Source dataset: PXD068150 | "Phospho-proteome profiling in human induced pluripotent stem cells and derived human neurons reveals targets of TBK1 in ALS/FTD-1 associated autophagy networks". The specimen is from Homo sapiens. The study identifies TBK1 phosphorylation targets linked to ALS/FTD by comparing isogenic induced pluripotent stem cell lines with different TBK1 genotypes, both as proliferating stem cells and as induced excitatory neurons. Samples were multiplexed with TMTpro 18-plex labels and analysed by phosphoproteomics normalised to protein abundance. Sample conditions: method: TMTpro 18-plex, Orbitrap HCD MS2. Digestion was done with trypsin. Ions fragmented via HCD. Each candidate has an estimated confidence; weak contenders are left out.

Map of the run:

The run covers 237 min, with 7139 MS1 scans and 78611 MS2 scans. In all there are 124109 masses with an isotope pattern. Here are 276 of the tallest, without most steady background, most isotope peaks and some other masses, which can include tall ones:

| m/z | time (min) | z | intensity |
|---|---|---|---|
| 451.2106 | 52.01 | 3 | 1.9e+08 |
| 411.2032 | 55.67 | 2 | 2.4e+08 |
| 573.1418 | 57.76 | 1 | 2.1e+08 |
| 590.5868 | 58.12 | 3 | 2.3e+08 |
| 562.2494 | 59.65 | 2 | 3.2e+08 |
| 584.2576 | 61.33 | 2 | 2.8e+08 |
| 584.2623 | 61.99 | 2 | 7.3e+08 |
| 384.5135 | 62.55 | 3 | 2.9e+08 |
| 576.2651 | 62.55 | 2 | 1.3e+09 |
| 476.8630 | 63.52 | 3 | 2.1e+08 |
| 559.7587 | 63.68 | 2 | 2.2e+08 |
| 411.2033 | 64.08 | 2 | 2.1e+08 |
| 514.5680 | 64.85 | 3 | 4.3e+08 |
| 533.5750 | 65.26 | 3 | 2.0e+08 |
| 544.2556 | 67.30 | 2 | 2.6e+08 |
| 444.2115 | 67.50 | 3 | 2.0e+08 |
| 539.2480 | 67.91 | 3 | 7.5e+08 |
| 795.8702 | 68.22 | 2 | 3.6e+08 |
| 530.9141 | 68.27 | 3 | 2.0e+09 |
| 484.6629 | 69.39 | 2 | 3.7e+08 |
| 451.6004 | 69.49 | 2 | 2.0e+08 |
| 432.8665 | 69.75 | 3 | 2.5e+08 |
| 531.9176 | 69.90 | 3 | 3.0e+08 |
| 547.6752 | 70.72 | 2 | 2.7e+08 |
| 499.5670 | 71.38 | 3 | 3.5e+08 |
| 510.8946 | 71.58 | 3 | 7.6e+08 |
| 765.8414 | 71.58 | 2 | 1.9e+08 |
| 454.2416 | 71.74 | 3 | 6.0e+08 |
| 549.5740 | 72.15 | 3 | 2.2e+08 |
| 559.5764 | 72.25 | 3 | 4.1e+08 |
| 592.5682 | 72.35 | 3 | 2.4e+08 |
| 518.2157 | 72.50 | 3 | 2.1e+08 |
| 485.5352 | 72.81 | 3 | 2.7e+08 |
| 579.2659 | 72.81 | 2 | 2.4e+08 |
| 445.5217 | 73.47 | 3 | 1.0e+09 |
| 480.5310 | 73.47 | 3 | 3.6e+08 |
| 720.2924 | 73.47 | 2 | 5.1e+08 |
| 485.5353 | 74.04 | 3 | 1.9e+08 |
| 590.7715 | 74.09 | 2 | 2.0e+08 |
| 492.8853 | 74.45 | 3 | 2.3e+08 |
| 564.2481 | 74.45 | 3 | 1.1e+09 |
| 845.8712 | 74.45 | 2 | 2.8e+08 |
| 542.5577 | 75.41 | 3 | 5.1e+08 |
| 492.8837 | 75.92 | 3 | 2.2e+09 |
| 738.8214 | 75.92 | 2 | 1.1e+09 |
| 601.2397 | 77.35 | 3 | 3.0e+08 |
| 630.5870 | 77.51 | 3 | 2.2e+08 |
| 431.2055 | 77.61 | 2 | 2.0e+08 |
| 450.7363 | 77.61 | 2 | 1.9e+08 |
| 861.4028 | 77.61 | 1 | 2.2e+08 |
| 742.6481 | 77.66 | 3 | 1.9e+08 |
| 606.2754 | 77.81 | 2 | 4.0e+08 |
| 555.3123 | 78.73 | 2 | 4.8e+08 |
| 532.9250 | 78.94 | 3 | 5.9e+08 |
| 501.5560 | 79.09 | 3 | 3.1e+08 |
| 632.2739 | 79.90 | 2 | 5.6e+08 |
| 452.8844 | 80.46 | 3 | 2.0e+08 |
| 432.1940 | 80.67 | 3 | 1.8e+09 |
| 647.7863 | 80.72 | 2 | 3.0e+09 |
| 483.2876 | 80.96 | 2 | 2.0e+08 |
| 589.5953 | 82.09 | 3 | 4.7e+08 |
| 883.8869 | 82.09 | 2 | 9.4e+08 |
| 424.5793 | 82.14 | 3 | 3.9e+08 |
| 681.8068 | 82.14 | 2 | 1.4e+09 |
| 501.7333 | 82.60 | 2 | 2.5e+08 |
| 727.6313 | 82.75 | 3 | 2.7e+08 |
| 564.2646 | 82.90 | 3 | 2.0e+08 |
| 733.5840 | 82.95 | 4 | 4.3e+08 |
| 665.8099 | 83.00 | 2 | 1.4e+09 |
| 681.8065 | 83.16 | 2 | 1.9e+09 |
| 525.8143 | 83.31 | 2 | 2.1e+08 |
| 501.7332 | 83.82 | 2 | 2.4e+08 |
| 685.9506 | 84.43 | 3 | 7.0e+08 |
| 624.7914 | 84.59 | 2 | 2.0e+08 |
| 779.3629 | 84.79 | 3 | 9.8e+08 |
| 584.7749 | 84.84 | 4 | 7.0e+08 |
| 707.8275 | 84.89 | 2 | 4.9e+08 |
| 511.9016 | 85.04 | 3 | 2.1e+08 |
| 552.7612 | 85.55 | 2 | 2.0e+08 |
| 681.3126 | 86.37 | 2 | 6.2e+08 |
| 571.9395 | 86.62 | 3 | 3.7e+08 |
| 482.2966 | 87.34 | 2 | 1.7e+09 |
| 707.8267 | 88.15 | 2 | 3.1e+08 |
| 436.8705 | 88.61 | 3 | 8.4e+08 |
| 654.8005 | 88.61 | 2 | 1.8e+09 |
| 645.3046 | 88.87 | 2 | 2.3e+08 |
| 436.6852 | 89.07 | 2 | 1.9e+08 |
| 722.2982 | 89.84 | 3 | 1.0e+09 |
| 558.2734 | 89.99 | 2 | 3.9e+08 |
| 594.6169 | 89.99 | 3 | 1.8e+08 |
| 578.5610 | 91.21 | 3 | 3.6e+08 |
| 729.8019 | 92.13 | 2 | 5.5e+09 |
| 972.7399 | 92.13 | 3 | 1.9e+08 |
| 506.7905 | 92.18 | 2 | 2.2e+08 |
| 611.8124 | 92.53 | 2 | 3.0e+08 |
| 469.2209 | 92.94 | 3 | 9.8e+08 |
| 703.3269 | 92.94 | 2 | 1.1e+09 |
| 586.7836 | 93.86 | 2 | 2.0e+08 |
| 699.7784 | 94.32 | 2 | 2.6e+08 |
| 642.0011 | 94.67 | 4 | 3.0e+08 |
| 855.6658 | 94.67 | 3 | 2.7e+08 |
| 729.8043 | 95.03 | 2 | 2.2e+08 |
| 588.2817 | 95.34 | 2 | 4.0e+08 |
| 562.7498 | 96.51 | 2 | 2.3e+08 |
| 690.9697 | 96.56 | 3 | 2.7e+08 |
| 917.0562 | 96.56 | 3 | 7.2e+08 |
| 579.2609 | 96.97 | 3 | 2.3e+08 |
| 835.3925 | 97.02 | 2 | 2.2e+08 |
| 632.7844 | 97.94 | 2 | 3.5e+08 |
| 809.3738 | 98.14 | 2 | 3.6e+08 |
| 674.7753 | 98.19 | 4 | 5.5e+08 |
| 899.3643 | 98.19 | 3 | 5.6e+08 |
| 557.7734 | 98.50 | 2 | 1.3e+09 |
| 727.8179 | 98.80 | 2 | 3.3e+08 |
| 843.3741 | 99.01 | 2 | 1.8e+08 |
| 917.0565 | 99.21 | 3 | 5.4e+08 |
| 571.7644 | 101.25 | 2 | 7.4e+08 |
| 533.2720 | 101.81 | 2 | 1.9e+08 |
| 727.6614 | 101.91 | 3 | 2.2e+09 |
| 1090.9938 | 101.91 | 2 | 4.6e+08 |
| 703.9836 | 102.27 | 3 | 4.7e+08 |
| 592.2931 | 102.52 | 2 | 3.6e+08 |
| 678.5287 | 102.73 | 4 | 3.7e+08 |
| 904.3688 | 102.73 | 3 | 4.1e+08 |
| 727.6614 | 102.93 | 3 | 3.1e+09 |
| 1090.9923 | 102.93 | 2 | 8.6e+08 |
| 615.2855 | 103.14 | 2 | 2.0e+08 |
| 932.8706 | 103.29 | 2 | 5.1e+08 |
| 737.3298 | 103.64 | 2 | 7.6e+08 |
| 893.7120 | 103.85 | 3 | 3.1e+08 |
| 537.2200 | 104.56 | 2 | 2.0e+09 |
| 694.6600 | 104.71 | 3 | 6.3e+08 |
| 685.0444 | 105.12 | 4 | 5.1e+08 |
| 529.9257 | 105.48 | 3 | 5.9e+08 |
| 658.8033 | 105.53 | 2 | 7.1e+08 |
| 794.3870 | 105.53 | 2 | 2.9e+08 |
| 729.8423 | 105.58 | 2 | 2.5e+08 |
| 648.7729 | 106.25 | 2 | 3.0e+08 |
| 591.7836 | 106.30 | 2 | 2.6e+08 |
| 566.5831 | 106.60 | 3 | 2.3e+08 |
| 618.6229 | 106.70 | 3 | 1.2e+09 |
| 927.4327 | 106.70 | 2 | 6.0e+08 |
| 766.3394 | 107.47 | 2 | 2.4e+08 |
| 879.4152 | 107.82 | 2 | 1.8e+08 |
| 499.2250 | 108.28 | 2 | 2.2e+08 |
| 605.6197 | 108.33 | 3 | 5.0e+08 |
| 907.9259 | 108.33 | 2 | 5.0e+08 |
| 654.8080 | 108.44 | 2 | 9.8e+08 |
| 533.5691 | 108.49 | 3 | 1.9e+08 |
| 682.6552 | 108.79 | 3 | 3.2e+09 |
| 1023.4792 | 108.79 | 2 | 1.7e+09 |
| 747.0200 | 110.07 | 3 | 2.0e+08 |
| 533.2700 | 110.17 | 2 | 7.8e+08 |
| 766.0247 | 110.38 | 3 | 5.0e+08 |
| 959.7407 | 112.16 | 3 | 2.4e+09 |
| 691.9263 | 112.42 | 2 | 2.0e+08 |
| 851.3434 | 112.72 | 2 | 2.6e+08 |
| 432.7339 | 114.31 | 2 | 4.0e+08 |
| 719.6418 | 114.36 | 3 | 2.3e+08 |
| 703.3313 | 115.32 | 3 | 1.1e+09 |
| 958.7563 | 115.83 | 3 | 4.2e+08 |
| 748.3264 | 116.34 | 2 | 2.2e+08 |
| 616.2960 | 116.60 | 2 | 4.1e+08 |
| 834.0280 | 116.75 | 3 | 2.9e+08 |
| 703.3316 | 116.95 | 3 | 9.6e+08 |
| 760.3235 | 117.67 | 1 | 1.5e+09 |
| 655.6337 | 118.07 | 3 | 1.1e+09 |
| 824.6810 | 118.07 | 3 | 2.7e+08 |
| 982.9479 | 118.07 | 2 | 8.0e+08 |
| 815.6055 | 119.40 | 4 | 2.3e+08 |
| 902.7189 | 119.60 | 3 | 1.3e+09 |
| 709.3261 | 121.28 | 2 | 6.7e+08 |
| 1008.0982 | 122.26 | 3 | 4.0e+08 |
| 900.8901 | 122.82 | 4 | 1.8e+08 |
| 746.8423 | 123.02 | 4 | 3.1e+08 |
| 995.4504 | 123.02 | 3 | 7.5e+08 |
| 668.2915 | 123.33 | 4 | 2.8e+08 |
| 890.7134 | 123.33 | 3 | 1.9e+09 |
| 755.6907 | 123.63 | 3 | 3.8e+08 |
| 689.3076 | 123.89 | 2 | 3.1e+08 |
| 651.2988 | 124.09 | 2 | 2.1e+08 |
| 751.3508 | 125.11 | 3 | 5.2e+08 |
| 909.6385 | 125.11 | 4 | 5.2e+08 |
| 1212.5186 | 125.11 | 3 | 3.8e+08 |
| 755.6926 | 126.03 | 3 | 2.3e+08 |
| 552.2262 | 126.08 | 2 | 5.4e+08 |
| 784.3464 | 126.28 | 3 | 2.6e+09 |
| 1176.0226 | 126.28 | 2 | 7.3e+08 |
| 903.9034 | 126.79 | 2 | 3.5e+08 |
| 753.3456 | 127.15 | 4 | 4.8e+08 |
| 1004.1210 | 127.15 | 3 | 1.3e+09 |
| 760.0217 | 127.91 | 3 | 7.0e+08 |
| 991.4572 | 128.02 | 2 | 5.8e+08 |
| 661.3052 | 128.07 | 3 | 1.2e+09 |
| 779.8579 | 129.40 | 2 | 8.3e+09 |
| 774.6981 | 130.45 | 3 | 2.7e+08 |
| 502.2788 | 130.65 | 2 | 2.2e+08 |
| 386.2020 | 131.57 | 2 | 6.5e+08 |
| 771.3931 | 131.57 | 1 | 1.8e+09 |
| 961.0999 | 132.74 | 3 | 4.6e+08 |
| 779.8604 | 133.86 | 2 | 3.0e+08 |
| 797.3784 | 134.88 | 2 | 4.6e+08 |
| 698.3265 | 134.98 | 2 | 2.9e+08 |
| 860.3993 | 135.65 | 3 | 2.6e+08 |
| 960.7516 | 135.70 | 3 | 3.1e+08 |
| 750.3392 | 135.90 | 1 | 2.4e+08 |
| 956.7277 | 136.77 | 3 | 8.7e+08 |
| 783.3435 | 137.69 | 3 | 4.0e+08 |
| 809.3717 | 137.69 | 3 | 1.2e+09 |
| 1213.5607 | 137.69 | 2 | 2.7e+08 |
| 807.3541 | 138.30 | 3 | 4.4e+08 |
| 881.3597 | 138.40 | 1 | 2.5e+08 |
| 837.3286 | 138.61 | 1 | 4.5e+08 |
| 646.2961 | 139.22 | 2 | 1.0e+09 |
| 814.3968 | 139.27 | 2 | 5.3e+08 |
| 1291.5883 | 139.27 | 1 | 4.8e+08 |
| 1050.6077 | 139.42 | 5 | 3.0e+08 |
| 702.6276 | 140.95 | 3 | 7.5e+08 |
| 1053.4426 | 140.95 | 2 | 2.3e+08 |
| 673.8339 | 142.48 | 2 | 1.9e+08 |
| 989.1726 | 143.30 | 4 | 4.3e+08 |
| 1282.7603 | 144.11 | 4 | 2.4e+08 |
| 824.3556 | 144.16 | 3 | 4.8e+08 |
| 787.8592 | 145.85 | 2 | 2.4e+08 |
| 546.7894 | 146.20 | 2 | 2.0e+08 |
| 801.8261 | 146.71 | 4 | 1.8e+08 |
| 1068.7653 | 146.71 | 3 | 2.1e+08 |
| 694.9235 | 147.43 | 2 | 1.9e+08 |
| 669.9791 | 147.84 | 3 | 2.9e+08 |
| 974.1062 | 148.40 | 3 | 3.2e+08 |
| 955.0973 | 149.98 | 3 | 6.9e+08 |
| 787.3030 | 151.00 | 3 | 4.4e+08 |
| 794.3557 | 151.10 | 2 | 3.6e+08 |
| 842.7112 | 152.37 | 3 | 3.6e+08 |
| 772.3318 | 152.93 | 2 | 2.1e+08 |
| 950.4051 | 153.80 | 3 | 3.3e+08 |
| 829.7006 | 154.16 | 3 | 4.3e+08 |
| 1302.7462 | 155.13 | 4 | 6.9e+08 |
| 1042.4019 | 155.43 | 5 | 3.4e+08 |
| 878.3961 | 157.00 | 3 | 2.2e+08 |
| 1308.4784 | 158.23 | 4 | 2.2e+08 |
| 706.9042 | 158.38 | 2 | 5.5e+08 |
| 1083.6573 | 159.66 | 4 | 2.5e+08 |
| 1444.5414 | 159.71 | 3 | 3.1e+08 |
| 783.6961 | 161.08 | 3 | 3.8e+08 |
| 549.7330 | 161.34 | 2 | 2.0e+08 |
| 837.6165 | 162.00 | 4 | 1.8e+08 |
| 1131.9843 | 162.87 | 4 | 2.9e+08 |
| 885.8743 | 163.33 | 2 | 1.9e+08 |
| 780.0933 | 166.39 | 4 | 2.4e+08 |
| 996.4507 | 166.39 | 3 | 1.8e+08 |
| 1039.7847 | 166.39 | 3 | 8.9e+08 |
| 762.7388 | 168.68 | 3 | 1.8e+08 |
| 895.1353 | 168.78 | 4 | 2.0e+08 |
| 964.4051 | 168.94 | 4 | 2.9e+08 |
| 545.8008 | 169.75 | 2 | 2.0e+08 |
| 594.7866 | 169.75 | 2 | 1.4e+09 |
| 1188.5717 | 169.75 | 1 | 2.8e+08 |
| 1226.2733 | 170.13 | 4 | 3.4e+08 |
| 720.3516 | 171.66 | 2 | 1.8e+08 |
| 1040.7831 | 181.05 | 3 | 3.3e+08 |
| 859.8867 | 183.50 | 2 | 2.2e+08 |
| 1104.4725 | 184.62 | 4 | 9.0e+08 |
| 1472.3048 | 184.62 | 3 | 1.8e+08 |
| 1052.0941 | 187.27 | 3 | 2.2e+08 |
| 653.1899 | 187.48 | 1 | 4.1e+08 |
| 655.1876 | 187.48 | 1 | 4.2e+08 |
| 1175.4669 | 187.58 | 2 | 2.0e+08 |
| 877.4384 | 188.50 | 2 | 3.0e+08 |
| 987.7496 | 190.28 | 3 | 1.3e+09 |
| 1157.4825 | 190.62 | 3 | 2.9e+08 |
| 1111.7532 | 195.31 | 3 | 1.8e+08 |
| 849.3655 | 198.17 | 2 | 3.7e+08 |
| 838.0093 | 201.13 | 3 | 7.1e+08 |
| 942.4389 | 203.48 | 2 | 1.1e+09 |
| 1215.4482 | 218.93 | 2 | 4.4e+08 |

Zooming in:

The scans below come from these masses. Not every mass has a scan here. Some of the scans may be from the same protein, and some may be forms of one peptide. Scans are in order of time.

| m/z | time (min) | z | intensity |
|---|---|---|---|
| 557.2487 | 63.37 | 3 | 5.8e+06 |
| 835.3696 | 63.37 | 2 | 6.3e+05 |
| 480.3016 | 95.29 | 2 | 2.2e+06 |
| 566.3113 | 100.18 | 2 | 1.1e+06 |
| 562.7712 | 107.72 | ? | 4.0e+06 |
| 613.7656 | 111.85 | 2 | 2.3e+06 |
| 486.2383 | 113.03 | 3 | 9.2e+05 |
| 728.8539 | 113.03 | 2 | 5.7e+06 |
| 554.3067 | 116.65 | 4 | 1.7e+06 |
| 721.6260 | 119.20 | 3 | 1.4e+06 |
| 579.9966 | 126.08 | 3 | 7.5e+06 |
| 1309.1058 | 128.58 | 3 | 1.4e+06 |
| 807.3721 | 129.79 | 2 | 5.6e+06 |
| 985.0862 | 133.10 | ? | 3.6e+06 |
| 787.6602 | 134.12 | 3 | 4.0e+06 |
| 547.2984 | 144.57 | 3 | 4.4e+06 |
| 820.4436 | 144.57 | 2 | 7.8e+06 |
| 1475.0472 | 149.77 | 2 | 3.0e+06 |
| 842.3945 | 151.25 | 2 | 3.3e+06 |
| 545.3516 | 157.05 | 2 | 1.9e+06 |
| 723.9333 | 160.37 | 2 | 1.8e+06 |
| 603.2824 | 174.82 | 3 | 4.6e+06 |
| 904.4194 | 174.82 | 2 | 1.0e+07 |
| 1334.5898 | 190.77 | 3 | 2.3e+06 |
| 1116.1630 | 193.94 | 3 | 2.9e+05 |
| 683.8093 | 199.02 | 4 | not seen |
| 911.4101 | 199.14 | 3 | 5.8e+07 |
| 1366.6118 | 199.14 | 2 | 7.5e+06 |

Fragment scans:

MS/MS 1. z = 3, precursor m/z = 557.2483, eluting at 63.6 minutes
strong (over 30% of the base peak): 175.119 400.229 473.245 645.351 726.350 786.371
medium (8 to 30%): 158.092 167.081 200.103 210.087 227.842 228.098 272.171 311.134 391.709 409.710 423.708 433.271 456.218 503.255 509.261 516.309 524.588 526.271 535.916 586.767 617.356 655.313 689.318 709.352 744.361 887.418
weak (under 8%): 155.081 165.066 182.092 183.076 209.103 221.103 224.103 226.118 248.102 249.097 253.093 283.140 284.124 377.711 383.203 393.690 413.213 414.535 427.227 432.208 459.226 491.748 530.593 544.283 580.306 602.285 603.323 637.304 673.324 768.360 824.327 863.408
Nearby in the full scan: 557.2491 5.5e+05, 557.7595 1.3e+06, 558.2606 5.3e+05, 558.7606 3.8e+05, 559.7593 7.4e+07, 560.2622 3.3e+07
Assignments:
175.119: y1
400.229: y3
824.327: y7
433.271: b2
580.306: b3
709.352: b4
423.708: b5++
459.226: b6++
158.092: y1-NH3
383.203: y3-NH3
526.271: y5-H3PO4
655.313: y6-H3PO4
726.350: y7-H3PO4
863.408: y8-H3PO4
432.208: y8-H3PO4++
516.309: b3-CH4SO
645.351: b4-CH4SO
586.767: b9-H3PO4++
524.588: precursor-H3PO4+++
535.916: precursor-CH4SO+++
Match: [TMTpro]-GAM[Oxidation]EHAEGS[Phospho]PQR, 0.99
Protein: Isoform 5 of Zinc finger protein 74 (ZNF74, Q16587-5)

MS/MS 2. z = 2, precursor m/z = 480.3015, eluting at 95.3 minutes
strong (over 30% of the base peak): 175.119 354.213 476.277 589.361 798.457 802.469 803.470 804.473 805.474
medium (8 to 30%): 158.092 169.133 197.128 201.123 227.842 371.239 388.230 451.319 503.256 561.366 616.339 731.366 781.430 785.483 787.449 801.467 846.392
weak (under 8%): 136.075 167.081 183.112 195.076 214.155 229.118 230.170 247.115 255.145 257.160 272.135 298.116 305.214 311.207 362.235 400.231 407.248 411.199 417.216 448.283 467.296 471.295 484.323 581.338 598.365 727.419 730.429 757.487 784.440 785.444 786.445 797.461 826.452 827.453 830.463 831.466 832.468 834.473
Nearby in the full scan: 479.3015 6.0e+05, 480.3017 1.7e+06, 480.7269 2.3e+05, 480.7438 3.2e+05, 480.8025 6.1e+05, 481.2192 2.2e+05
Assignments:
175.119: y1
484.323: y4
598.365: y6
362.235: b1
476.277: b3
785.483: b6
158.092: y1-NH3
467.296: y4-NH3
581.338: y6-NH3
448.283: a3
757.487: a6
471.295: precursor-H2O++
305.214: tag ion
Match: [TMTpro]-GGGVPLR, 0.40 or something else, 0.60
Protein: [Pyruvate dehydrogenase (acetyl-transferring)] kinase isozyme 1, mitochondrial (PDK1, Q15118) (or a close relative), if the peptide is right

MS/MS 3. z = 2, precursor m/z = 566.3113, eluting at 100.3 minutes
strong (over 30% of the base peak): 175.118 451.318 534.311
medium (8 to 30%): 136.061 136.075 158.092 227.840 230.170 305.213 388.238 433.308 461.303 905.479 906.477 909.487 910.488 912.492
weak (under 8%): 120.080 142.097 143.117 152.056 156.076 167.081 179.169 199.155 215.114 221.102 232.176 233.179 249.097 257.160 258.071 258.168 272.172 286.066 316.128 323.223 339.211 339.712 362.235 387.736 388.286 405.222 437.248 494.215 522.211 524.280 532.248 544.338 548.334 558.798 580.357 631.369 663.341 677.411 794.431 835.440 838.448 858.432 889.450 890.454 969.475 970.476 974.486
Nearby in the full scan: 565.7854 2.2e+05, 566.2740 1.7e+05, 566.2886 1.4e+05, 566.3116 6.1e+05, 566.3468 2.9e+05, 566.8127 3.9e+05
Assignments:
175.118: y1
437.248: y3
524.280: y4
362.235: b1
461.303: b2
858.432: b5
158.092: y1-NH3
257.160: y2-NH3
544.338: b3-CH4SO
631.369: b4-CH4SO
794.431: b5-CH4SO
433.308: a2
534.311: precursor-CH4SO++
136.075: immonium Y
305.213: tag ion
Match: [TMTpro]-GVM[Oxidation]SYVR, 0.99
Protein: Interferon regulatory factor 3 (IRF3, Q14653)

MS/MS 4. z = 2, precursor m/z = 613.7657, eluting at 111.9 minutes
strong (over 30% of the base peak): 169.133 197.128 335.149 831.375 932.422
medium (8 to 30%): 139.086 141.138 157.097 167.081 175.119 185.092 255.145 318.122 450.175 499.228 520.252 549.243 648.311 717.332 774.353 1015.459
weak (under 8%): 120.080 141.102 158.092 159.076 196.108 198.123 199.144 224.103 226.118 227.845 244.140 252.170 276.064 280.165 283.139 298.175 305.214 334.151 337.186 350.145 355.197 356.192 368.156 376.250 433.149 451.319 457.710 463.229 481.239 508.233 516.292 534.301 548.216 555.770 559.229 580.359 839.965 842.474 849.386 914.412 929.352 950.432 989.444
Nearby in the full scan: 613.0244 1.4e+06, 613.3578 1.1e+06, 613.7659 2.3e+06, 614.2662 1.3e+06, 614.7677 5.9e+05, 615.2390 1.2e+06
Assignments: no assignments
Match: no confident match

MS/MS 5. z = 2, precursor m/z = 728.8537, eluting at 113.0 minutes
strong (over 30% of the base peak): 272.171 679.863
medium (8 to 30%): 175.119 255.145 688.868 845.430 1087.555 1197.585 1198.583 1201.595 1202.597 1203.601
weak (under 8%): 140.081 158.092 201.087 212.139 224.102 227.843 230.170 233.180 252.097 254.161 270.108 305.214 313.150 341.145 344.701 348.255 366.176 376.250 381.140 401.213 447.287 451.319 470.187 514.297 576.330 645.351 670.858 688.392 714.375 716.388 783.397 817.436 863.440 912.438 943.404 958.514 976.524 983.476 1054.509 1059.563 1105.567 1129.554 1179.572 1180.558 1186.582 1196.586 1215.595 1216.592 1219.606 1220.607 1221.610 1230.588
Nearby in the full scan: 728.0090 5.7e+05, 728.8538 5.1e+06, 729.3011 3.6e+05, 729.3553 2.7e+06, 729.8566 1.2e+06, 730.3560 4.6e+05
Assignments:
175.119: y1
272.171: y2
401.213: y3
514.297: y4
714.375: y6
376.250: b1
447.287: b2
576.330: b3
943.404: b6
158.092: y1-NH3
254.161: y2-H2O
255.145: y2-NH3
783.397: y7-H3PO4
912.438: y8-H3PO4
983.476: y9-H3PO4
645.351: b4-H3PO4
716.388: b5-H3PO4
845.430: b6-H3PO4
958.514: b7-H3PO4
1087.555: b8-H3PO4
348.255: a1
679.863: precursor-H3PO4++
201.087: int AE
305.214: tag ion
Match: [TMTpro]-AAES[Phospho]AEIEPR, 0.99
Protein: E3 ubiquitin-protein ligase RAD18 (RAD18, Q9NS91)

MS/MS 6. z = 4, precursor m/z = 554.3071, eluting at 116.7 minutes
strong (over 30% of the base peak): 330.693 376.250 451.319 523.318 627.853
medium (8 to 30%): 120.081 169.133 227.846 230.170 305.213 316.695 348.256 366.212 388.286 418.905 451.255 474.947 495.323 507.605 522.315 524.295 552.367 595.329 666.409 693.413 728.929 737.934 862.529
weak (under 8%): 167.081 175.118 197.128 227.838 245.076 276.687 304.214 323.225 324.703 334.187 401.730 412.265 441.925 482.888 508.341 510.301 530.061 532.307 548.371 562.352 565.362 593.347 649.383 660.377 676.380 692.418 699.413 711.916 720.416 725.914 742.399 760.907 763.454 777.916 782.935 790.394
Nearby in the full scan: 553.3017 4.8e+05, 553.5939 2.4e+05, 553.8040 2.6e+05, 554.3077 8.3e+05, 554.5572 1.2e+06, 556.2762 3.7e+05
Assignments:
451.319: y1
552.367: y2
276.687: y2++
666.409: y3
862.529: y5
742.399: y10++
777.916: y11++
376.250: b1
523.318: b2
660.377: b3
330.693: b3++
366.212: b4++
401.730: b5++
593.347: b8++
649.383: y3-NH3
324.703: y3-H2O++
693.413: y10-H3PO4++
728.929: y11-H3PO4++
627.853: b9-H3PO4++
676.380: b10-H3PO4++
725.914: b11-H3PO4++
782.935: b12-H3PO4++
348.256: a1
495.323: a2
169.133: int PV-CO
197.128: int PV
412.265: int AALR
120.081: immonium F
305.213: tag ion
Match: [TMTpro]-AFHAALRNS[Phospho]PVNTK[TMTpro], 0.99
Protein: Actin-related protein 2/3 complex subunit 5-like protein (ARPC5L, Q9BPX5)

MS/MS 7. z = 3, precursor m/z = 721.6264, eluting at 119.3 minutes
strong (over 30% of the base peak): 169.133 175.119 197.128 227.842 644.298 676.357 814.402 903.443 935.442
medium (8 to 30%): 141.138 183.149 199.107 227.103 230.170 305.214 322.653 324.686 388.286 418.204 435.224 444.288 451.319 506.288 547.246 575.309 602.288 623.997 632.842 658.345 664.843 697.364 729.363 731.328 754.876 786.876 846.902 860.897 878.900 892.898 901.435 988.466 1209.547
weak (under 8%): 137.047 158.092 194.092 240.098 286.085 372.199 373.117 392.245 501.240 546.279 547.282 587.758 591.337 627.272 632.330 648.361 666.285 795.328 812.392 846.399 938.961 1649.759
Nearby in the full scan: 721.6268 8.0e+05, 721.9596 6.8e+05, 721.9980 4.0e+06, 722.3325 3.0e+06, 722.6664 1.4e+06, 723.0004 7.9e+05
Assignments:
175.119: y1
418.204: y3
547.246: y4
644.298: y5
322.653: y5++
814.402: y7
901.435: y8
988.466: y9
392.245: b1
506.288: b2
158.092: y1-NH3
627.272: y5-NH3
575.309: b3-H3PO4
676.357: b4-H3PO4
305.214: tag ion
Match: [TMTpro]-SNS[Phospho]TSS[Phospho]M[Oxidation]SSGLPEQDR, 0.45 or [TMTpro]-SNS[Phospho]TS[Phospho]SM[Oxidation]SSGLPEQDR, 0.30 or [TMTpro]-SNSTS[Phospho]S[Phospho]M[Oxidation]SSGLPEQDR, 0.10 or [TMTpro]-SNST[Phospho]SS[Phospho]M[Oxidation]SSGLPEQDR, 0.05
Positional isomers that this scan does not fully resolve.
Protein: Tyrosine-protein kinase ABL2 (ABL2, P42684)

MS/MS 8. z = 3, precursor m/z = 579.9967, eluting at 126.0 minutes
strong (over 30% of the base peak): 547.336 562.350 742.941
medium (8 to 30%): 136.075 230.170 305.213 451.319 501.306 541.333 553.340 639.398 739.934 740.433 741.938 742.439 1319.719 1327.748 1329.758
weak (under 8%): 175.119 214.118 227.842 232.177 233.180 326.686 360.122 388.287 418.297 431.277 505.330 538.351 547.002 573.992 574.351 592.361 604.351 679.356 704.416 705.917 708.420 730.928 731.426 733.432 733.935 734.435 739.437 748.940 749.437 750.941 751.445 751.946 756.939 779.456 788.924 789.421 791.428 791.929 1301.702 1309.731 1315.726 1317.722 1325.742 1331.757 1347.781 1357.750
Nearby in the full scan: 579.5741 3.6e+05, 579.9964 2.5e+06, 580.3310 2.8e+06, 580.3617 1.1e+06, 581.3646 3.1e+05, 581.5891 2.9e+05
Assignments:
451.319: y1
538.351: y2
639.398: y3
418.297: b1
505.330: b2
592.361: b3
431.277: b5++
708.420: y4-H3PO4
779.456: y5-H3PO4
574.351: b3-H2O
501.306: b7-H3PO4++
547.336: precursor-H3PO4+++
573.992: precursor-H2O+++
305.213: tag ion
Match: [TMTpro]-LSSLRAS[Phospho]TSK[TMTpro], 0.99
Protein: Small ribosomal subunit protein eS6 (RPS6, P62753)

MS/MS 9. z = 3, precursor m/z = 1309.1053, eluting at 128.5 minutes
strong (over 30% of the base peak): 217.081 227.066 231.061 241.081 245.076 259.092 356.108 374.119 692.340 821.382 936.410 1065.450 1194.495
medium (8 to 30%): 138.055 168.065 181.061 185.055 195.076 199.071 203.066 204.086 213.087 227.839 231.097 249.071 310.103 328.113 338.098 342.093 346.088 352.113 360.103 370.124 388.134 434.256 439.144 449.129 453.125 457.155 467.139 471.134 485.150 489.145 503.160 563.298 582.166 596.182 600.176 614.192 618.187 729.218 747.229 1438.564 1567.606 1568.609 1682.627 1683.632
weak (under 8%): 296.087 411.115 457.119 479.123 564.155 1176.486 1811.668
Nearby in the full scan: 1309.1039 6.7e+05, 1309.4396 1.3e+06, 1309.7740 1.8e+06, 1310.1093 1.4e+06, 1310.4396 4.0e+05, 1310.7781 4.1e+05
Assignments:
249.071: y2
479.123: y4
434.256: b1
563.298: b2
692.340: b3
821.382: b4
936.410: b5
1065.450: b6
1194.495: b7
1438.564: b9
1567.606: b10
1682.627: b11
1811.668: b12
231.061: y2-H2O
346.088: y3-H2O
1176.486: b7-H2O
342.093: int DED-H2O
356.108: int EED-H2O
360.103: int DED
370.124: int EEE-H2O
374.119: int EED
388.134: int EEE
489.145: int DEED
503.160: int EEED
1568.609: b10 13C
1683.632: b11 13C
Match: [TMTpro]-EEEEDEEDEEDEEEEEDEEDEDEEEDDDD, 0.90
Protein: High mobility group protein B1 (HMGB1, P09429)

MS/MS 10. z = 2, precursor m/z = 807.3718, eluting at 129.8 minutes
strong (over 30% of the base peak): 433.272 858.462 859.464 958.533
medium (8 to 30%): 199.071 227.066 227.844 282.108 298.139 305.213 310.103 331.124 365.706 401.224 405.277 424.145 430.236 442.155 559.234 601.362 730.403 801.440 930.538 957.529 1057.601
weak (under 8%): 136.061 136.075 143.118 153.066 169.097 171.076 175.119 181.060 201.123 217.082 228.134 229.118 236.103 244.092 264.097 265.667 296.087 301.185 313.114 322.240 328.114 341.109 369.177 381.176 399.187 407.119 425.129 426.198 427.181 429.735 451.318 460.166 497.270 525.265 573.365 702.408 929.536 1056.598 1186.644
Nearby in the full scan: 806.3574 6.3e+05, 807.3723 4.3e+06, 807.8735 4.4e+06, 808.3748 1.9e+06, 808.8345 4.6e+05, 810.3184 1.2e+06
Assignments:
433.272: b1
601.362: b3
730.403: b4
801.440: b5
858.462: b6
957.529: b7
1056.598: b8
244.092: y2-H2O
331.124: y3-H3PO4
460.166: y4-H3PO4
559.234: y5-H3PO4
405.277: a1
573.365: a3
702.408: a4
929.536: a7
169.097: int PA
201.123: int VE-CO
228.134: int AGV
229.118: int VE
298.139: int PAE
369.177: int PAEA
426.198: int PAEAG
525.265: int PAEAGV
305.213: tag ion
859.464: b6 13C
Match: [TMTpro]-QPAEAGVVES[Phospho]EN, 0.99
Protein: Centromere protein S (CENPS, Q8N2Z9)

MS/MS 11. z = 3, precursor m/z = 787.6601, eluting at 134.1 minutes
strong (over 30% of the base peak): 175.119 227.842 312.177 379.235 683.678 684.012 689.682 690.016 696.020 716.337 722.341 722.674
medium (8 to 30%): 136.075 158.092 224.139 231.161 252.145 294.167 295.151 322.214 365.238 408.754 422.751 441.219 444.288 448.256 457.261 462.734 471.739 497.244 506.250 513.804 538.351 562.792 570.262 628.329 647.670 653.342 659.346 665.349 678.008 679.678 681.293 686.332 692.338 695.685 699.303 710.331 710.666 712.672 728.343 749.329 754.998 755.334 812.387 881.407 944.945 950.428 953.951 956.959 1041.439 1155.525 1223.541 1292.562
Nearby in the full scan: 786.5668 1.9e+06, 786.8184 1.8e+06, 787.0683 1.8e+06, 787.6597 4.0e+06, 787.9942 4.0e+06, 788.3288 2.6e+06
Assignments:
175.119: y1
312.177: y2
441.219: y3
570.262: y4
699.303: y5
812.387: y6
231.161: b1++
471.739: b5++
158.092: y1-NH3
294.167: y2-H2O
295.151: y2-NH3
681.293: y5-H2O
881.407: y7-H3PO4
1041.439: y8-H3PO4
322.214: b3-H3PO4++
379.235: b4-H3PO4++
422.751: b5-H3PO4++
462.734: b5-H2O++
506.250: b6-H3PO4++
562.792: b7-H3PO4++
754.998: precursor-H3PO4+++
755.334: precursor-H3PO4+++ 13C
Match: [TMTpro]-RLS[Phospho]NSS[Phospho]LC[Carbamidomethyl]S[Phospho]IEEEHR, 0.75 or [TMTpro]-RLS[Phospho]NS[Phospho]SLC[Carbamidomethyl]S[Phospho]IEEEHR, 0.25
Positional isomers that this scan does not fully resolve.
Protein: Ral GTPase-activating protein subunit alpha-2 (RALGAPA2, Q2PPJ7)

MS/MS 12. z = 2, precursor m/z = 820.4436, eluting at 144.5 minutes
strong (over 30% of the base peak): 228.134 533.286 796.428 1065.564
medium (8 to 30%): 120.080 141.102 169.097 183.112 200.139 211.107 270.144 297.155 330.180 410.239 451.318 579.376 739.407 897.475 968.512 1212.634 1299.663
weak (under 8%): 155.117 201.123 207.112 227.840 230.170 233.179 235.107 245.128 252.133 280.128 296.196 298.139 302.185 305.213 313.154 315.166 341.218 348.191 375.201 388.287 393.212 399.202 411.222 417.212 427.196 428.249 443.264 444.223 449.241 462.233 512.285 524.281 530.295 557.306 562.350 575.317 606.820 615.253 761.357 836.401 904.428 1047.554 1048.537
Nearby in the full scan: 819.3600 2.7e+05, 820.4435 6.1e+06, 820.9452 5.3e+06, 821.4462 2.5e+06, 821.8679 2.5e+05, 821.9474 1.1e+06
Assignments:
451.318: y1
579.376: y2
739.407: y3
796.428: y4
897.475: y5
968.512: y6
1065.564: y7
533.286: y7++
1212.634: y8
606.820: y8++
1299.663: y9
228.134: b2
341.218: b3
428.249: b4
575.317: b5
562.350: y2-NH3
1047.554: y7-H2O
1048.537: y7-NH3
524.281: y7-H2O++
211.107: b2-NH3
410.239: b4-H2O
411.222: b4-NH3
557.306: b5-H2O
200.139: a2
141.102: int PA-CO
169.097: int PA
183.112: int IS-H2O
201.123: int IS
207.112: int SF-CO
235.107: int SF
245.128: int FP
252.133: int PAT-H2O
270.144: int PAT
297.155: int NIS-H2O
315.166: int NIS
330.180: int ISF-H2O
348.191: int ISF
417.212: int FPAT
462.233: int NISF
615.253: int PATGC[Carbamidomethyl]Q
120.080: immonium F
305.213: tag ion
Match: LNISFPATGC[Carbamidomethyl]QK[TMTpro], 0.99
Protein: Small ribosomal subunit protein eS6 (RPS6, P62753)

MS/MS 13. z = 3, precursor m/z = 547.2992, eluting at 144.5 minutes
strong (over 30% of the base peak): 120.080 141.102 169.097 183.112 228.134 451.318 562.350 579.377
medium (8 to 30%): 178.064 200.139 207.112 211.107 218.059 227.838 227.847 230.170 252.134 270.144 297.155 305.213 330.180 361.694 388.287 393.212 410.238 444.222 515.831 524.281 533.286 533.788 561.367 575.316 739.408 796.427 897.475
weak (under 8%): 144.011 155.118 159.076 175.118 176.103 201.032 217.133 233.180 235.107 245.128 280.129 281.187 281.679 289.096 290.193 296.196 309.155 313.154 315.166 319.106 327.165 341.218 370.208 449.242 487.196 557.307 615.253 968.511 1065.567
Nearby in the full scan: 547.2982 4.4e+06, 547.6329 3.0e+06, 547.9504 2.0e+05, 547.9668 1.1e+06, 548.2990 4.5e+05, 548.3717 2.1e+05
The same neutral mass as scan 12, at another charge and at about the same time. Shared peaks include that scan's y1, y2, y3, y4, y5, y6, y7 and y7++.
Assignments:
451.318: y1
579.377: y2
290.193: y2++
739.408: y3
370.208: y3++
796.427: y4
897.475: y5
449.242: y5++
968.511: y6
1065.567: y7
533.286: y7++
228.134: b2
341.218: b3
575.316: b5
561.367: y2-H2O
562.350: y2-NH3
281.679: y2-NH3++
361.694: y3-NH3++
524.281: y7-H2O++
211.107: b2-NH3
410.238: b4-H2O
557.307: b5-H2O
200.139: a2
141.102: int PA-CO
159.076: int TG
169.097: int PA
207.112: int SF-CO
217.133: int FP-CO
218.059: int GC[Carbamidomethyl]
235.107: int SF
245.128: int FP
252.134: int PAT-H2O
270.144: int PAT
289.096: int C[Carbamidomethyl]Q
297.155: int NIS-H2O
315.166: int NIS
319.106: int TGC[Carbamidomethyl]
327.165: int PATG
487.196: int PATGC[Carbamidomethyl]
615.253: int PATGC[Carbamidomethyl]Q
120.080: immonium F
305.213: tag ion
533.788: y7++ 13C
Match: LNISFPATGC[Carbamidomethyl]QK[TMTpro], 0.99
Protein: Small ribosomal subunit protein eS6 (RPS6, P62753)

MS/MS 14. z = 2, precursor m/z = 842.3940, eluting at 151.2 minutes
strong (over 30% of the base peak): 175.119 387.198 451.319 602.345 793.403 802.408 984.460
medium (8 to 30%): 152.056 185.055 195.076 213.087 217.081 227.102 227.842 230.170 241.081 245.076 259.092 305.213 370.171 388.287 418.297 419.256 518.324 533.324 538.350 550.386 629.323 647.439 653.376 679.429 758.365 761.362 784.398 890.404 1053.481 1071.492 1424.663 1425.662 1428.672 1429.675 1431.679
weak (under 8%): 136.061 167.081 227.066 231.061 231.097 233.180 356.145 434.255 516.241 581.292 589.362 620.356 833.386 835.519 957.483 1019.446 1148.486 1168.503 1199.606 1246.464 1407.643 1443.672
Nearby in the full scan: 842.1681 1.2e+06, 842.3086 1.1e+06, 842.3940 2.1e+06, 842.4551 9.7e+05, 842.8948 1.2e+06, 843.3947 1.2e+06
Assignments:
175.119: y1
387.198: y3
516.241: y4
629.323: y5
758.365: y6
984.460: y8
418.297: b1
533.324: b2
370.171: y3-NH3
1053.481: y9-H3PO4
1168.503: y10-H3PO4
602.345: b3-H3PO4
957.483: b6-H3PO4
1199.606: b8-H3PO4
793.403: precursor-H3PO4++
833.386: precursor-H2O++
213.087: int PD
227.102: int PE
231.097: int EE-CO
241.081: int EE-H2O
259.092: int EE
356.145: int PEE
305.213: tag ion
Match: [TMTpro]-LDS[Phospho]PEELEPDR, 0.99
Protein: E3 ubiquitin-protein ligase RAD18 (RAD18, Q9NS91)

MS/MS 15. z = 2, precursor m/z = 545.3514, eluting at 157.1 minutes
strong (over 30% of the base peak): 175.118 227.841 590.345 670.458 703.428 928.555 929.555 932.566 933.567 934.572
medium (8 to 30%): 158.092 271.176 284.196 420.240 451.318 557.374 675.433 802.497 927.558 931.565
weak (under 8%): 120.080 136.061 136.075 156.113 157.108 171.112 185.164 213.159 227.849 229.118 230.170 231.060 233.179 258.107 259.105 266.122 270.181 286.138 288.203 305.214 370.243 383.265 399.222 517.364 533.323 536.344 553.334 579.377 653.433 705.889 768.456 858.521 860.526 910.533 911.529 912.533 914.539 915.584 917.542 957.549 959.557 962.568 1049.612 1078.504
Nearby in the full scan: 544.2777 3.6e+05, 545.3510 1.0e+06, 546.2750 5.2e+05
Assignments:
175.118: y1
288.203: y2
557.374: y5
670.458: y6
420.240: b1
533.323: b2
590.345: b3
703.428: b4
802.497: b5
915.584: b6
157.108: y1-H2O
158.092: y1-NH3
271.176: y2-NH3
370.243: y3-NH3
653.433: y6-NH3
675.433: a4
536.344: precursor-H2O++
171.112: int LG
185.164: int LV-CO
213.159: int LV
270.181: int GLV
284.196: int LGL
383.265: int LGLV
305.214: tag ion
Match: [TMTpro]-DLGLVLR, 0.99
Protein: Terminal uridylyltransferase 4 (TUT4, Q5TAX3)

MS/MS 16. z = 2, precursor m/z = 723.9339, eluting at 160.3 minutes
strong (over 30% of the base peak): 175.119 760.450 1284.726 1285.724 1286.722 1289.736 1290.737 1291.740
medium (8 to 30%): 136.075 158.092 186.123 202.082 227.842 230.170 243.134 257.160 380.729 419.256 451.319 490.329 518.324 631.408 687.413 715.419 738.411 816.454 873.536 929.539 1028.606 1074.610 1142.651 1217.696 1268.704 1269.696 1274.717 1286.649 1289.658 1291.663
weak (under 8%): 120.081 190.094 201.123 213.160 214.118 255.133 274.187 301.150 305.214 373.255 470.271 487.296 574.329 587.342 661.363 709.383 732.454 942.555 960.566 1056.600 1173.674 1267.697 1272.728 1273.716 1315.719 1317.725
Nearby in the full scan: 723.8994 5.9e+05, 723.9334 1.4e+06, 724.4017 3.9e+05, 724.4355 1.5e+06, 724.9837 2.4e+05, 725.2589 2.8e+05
Assignments:
175.119: y1
274.187: y2
373.255: y3
487.296: y4
574.329: y5
687.413: y6
816.454: y7
929.539: y8
1028.606: y9
419.256: b1
518.324: b2
631.408: b3
760.450: b4
873.536: b5
960.566: b6
1074.610: b7
1173.674: b8
158.092: y1-NH3
257.160: y2-NH3
470.271: y4-NH3
942.555: b6-H2O
1056.600: b7-H2O
490.329: a2
732.454: a4
715.419: precursor-NH3++
301.150: int SNV
305.214: tag ion
Match: [TMTpro]-NVLELSNVVR, 0.99
Protein: Receptor-type tyrosine-protein phosphatase F (PTPRF, P10586)

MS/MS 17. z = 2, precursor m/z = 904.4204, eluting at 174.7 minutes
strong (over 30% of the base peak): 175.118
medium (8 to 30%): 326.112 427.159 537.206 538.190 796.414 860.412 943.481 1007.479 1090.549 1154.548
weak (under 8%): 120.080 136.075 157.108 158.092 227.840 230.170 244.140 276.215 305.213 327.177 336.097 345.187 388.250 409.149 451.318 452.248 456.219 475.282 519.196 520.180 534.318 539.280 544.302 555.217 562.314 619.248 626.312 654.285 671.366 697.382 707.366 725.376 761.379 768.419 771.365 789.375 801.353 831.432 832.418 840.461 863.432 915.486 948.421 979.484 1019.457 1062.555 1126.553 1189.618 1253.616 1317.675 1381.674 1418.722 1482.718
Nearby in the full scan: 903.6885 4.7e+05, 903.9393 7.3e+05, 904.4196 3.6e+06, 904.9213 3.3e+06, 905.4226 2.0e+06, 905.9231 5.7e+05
Assignments:
175.118: y1
326.112: y2
427.159: y3
555.217: y4
654.285: y5
801.353: y6
948.421: y7
1019.457: y8
452.248: b1
539.280: b2
626.312: b3
789.375: b4
860.412: b5
1007.479: b6
1154.548: b7
1253.616: b8
1381.674: b9
1482.718: b10
157.108: y1-H2O
158.092: y1-NH3
409.149: y3-H2O
537.206: y4-H2O
538.190: y4-NH3
475.282: b2-CH4SO
562.314: b3-CH4SO
725.376: b4-CH4SO
771.365: b4-H2O
796.414: b5-CH4SO
943.481: b6-CH4SO
1090.549: b7-CH4SO
1189.618: b8-CH4SO
1317.675: b9-CH4SO
1418.722: b10-CH4SO
761.379: a4
832.418: a5
979.484: a6
1126.553: a7
120.080: immonium F
136.075: immonium Y
305.213: tag ion
Match: [TMTpro]-M[Oxidation]SSYAFFVQTC[Trioxidation]R, 0.90
Protein: High mobility group protein B1 (HMGB1, P09429) (or a close relative)

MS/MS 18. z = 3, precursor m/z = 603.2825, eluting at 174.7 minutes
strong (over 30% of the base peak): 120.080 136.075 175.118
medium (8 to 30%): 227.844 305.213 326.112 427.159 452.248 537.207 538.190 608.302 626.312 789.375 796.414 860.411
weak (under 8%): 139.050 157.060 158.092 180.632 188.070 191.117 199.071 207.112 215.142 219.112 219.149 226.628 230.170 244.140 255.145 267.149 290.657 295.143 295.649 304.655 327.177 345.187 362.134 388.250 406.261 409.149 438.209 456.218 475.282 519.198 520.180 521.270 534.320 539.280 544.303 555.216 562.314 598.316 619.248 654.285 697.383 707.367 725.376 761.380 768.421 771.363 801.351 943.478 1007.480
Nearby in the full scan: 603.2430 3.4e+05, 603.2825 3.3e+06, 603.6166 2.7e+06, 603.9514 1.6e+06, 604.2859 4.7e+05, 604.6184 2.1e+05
The same neutral mass as scan 17, in a different charge state and at about the same time. Shared peaks include that scan's b5, b6, y1, y2, y3, y4, y5 and y6.
Assignments:
175.118: y1
326.112: y2
427.159: y3
555.216: y4
654.285: y5
801.351: y6
452.248: b1
539.280: b2
626.312: b3
789.375: b4
860.411: b5
1007.480: b6
158.092: y1-NH3
409.149: y3-H2O
537.207: y4-H2O
538.190: y4-NH3
475.282: b2-CH4SO
521.270: b2-H2O
562.314: b3-CH4SO
608.302: b3-H2O
725.376: b4-CH4SO
771.363: b4-H2O
796.414: b5-CH4SO
943.478: b6-CH4SO
598.316: a3
761.380: a4
191.117: int AF-CO
219.112: int AF
267.149: int FF-CO
295.143: int FF
120.080: immonium F
136.075: immonium Y
305.213: tag ion
Match: [TMTpro]-M[Oxidation]SSYAFFVQTC[Trioxidation]R, 0.90
Protein: High mobility group protein B1 (HMGB1, P09429) (or a close relative)

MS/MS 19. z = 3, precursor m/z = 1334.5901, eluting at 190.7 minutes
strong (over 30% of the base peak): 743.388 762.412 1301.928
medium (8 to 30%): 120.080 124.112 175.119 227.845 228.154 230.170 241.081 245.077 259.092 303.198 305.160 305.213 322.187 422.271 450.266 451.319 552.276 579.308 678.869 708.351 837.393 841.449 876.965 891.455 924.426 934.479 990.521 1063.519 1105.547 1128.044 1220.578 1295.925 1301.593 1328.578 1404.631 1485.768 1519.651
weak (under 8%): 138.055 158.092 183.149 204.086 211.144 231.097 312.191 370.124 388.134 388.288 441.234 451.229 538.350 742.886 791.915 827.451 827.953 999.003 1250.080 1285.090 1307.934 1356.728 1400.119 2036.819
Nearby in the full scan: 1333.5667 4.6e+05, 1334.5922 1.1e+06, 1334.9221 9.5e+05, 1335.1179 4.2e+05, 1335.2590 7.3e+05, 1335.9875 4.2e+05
Assignments: no assignments
Match: unassigned

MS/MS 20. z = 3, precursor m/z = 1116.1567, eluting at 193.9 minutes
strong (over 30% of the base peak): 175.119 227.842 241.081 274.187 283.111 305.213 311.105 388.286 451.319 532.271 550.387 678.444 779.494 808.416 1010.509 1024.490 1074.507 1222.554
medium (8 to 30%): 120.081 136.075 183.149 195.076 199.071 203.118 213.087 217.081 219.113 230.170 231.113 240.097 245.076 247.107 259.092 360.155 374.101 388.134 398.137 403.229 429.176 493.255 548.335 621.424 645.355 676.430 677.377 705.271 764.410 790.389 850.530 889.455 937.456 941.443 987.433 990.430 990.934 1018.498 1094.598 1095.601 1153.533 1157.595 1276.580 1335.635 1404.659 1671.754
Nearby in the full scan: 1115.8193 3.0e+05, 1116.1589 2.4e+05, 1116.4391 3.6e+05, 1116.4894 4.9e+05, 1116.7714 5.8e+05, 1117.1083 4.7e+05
Assignments: no assignments
Match: no reliable match

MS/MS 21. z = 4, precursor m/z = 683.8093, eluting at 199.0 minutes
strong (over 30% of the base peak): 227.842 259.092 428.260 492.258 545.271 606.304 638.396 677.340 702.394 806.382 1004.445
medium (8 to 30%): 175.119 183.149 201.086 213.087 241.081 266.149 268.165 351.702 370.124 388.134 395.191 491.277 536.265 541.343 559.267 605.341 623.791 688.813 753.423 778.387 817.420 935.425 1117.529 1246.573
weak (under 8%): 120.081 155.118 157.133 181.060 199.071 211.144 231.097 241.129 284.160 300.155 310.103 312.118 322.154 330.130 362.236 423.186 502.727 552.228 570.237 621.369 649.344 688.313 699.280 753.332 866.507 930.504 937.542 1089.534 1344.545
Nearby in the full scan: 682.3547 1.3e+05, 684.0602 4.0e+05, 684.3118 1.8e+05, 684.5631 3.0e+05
Assignments:
175.119: y1
322.154: y2
492.258: y4
605.341: y5
702.394: y6
351.702: y6++
817.420: y7
930.504: y8
362.236: b1
491.277: b2
606.304: b3
677.340: b4
806.382: b5
935.425: b6
1344.545: b9
428.260: y4-CH4SO
541.343: y5-CH4SO
638.396: y6-CH4SO
753.423: y7-CH4SO
866.507: y8-CH4SO
937.542: y9-CH4SO
1004.445: b7-H3PO4
1117.529: b8-H3PO4
1246.573: b9-H3PO4
649.344: a4
778.387: a5
183.149: int PL-CO
201.086: int AE
211.144: int PL
213.087: int DP
231.097: int EE-CO
241.081: int EE-H2O
259.092: int EE
268.165: int PLG
300.155: int ALD
312.118: int AEE-H2O
330.130: int AEE
370.124: int EEE-H2O
388.134: int EEE
Match: [TMTpro]-GEDAEES[Phospho]LEEEEALDPLGIM[Oxidation]R, 0.99
Protein: HCLS1-binding protein 3 (HS1BP3, Q53T59)

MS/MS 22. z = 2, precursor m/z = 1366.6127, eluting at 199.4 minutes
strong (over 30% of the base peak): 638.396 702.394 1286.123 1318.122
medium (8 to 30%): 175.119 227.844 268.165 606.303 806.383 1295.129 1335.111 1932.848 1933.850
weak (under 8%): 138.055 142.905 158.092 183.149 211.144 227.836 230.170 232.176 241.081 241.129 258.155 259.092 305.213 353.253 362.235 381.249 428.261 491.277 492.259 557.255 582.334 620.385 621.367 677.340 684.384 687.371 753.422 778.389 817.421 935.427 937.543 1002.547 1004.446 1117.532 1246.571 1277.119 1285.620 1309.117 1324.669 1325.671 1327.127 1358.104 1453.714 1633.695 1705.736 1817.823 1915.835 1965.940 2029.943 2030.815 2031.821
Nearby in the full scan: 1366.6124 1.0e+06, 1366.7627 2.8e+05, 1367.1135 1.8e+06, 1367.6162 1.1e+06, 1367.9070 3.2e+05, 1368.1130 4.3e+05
Same neutral mass as scan 21, at another charge and at about the same time. The peaks in common include that scan's b3, b4, b5, b6, y1, y4, y6 and y7.
Assignments:
175.119: y1
492.259: y4
702.394: y6
817.421: y7
362.235: b1
491.277: b2
606.303: b3
677.340: b4
806.383: b5
935.427: b6
2030.815: b15
158.092: y1-NH3
258.155: y2-CH4SO
428.261: y4-CH4SO
638.396: y6-CH4SO
753.422: y7-CH4SO
937.543: y9-CH4SO
1324.669: y12-CH4SO
1453.714: y13-CH4SO
1004.446: b7-H3PO4
1117.532: b8-H3PO4
1246.571: b9-H3PO4
1633.695: b12-H3PO4
1817.823: b14-H3PO4
1932.848: b15-H3PO4
778.389: a5
1358.104: precursor-NH3++
268.165: int PLG
381.249: int PLGI
305.213: tag ion
1325.671: y12-CH4SO 13C
1933.850: b15-H3PO4 13C
2031.821: b15 13C
Match: [TMTpro]-GEDAEES[Phospho]LEEEEALDPLGIM[Oxidation]R, 0.99
Protein: HCLS1-binding protein 3 (HS1BP3, Q53T59)

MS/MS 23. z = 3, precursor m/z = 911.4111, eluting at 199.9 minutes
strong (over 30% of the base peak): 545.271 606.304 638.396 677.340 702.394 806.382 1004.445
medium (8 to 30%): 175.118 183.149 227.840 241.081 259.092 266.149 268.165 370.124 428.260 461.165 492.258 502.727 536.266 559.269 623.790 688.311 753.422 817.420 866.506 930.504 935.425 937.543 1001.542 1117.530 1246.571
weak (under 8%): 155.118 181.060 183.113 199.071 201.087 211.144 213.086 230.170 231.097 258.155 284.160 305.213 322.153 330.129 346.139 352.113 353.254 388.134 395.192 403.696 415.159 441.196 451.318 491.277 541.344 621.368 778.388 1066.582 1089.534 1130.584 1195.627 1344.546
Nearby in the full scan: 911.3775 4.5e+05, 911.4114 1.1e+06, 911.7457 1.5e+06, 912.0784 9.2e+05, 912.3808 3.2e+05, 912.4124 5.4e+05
Same neutral mass as scan 22, in a different charge state and at about the same time. Recurring here: scan 22's b3, b4, b5, b6, y1, y4, y6 and y7.
Assignments:
175.118: y1
322.153: y2
492.258: y4
702.394: y6
817.420: y7
930.504: y8
1001.542: y9
1130.584: y10
491.277: b2
606.304: b3
677.340: b4
806.382: b5
935.425: b6
1344.546: b9
258.155: y2-CH4SO
428.260: y4-CH4SO
541.344: y5-CH4SO
638.396: y6-CH4SO
753.422: y7-CH4SO
866.506: y8-CH4SO
937.543: y9-CH4SO
1066.582: y10-CH4SO
1195.627: y11-CH4SO
1004.445: b7-H3PO4
1117.530: b8-H3PO4
1246.571: b9-H3PO4
778.388: a5
183.149: int PL-CO
201.087: int AE
211.144: int PL
213.086: int DP
231.097: int EE-CO
241.081: int EE-H2O
259.092: int EE
268.165: int PLG
330.129: int AEE
370.124: int EEE-H2O
388.134: int EEE
305.213: tag ion
Match: [TMTpro]-GEDAEES[Phospho]LEEEEALDPLGIM[Oxidation]R, 0.99
Protein: HCLS1-binding protein 3 (HS1BP3, Q53T59)

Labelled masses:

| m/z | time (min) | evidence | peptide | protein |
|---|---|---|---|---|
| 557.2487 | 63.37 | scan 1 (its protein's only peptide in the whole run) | [TMTpro]-GAM[Oxidation]EHAEGS[Phospho]PQR | ZNF74 (rests on one peptide) |
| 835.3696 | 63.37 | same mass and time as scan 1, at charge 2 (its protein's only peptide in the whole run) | [TMTpro]-GAM[Oxidation]EHAEGS[Phospho]PQR | ZNF74 (rests on one peptide) |
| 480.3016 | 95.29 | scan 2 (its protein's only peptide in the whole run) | [TMTpro]-GGGVPLR (only a guess) | PDK1 (or a close relative), if the peptide is right (rests on one peptide) |
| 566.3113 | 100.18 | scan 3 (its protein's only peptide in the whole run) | [TMTpro]-GVM[Oxidation]SYVR | IRF3 (rests on one peptide) |
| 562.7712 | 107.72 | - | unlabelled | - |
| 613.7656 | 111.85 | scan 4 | unlabelled | - |
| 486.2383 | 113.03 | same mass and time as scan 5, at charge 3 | [TMTpro]-AAES[Phospho]AEIEPR | RAD18 |
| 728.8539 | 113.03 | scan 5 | [TMTpro]-AAES[Phospho]AEIEPR | RAD18 |
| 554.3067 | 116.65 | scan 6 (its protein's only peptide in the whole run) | [TMTpro]-AFHAALRNS[Phospho]PVNTK[TMTpro] | ARPC5L (rests on one peptide) |
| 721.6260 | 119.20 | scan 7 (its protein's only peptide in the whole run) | [TMTpro]-SNS[Phospho]TSS[Phospho]M[Oxidation]SSGLPEQDR (site uncertain) | ABL2 (rests on one peptide) |
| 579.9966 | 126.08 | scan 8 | [TMTpro]-LSSLRAS[Phospho]TSK[TMTpro] | RPS6 |
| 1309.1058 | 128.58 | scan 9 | [TMTpro]-EEEEDEEDEEDEEEEEDEEDEDEEEDDDD | HMGB1 |
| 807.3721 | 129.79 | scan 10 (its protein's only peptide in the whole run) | [TMTpro]-QPAEAGVVES[Phospho]EN | CENPS (rests on one peptide) |
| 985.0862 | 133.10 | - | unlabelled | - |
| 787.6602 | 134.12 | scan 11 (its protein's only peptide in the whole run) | [TMTpro]-RLS[Phospho]NSS[Phospho]LC[Carbamidomethyl]S[Phospho]IEEEHR (site uncertain) | RALGAPA2 (rests on one peptide) |
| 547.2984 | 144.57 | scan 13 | LNISFPATGC[Carbamidomethyl]QK[TMTpro] | RPS6 |
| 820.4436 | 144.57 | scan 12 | LNISFPATGC[Carbamidomethyl]QK[TMTpro] | RPS6 |
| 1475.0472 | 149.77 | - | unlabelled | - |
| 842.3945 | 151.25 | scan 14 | [TMTpro]-LDS[Phospho]PEELEPDR | RAD18 |
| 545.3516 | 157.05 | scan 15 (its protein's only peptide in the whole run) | [TMTpro]-DLGLVLR | TUT4 (rests on one peptide) |
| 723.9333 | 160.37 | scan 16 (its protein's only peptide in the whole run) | [TMTpro]-NVLELSNVVR | PTPRF (rests on one peptide) |
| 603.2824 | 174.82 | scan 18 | [TMTpro]-M[Oxidation]SSYAFFVQTC[Trioxidation]R | HMGB1 (or a close relative) |
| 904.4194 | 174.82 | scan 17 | [TMTpro]-M[Oxidation]SSYAFFVQTC[Trioxidation]R | HMGB1 (or a close relative) |
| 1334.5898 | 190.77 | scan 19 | unlabelled | - |
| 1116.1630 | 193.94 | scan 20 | unlabelled | - |
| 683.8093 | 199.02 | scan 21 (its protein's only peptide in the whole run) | [TMTpro]-GEDAEES[Phospho]LEEEEALDPLGIM[Oxidation]R | HS1BP3 (rests on one peptide) |
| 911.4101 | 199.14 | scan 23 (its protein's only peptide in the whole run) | [TMTpro]-GEDAEES[Phospho]LEEEEALDPLGIM[Oxidation]R | HS1BP3 (rests on one peptide) |
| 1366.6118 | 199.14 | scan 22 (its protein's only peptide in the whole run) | [TMTpro]-GEDAEES[Phospho]LEEEEALDPLGIM[Oxidation]R | HS1BP3 (rests on one peptide) |

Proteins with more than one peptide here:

- Scans 5 and 14: 2 peptides of E3 ubiquitin-protein ligase RAD18 (RAD18, Q9NS91). These scans cover residues 407-417 and 480-489 of its 495 residues.
- Scans 8, 12 and 13: 2 peptides of Small ribosomal subunit protein eS6 (RPS6, P62753). These scans cover residues 3-14 and 234-243 of its 249 residues.
- Scans 9, 17 and 18: 2 peptides of High mobility group protein B1 (HMGB1, P09429). These scans cover residues 13-24 and 186-214 of its 215 residues. 1 of the peptides could also come from a close relative.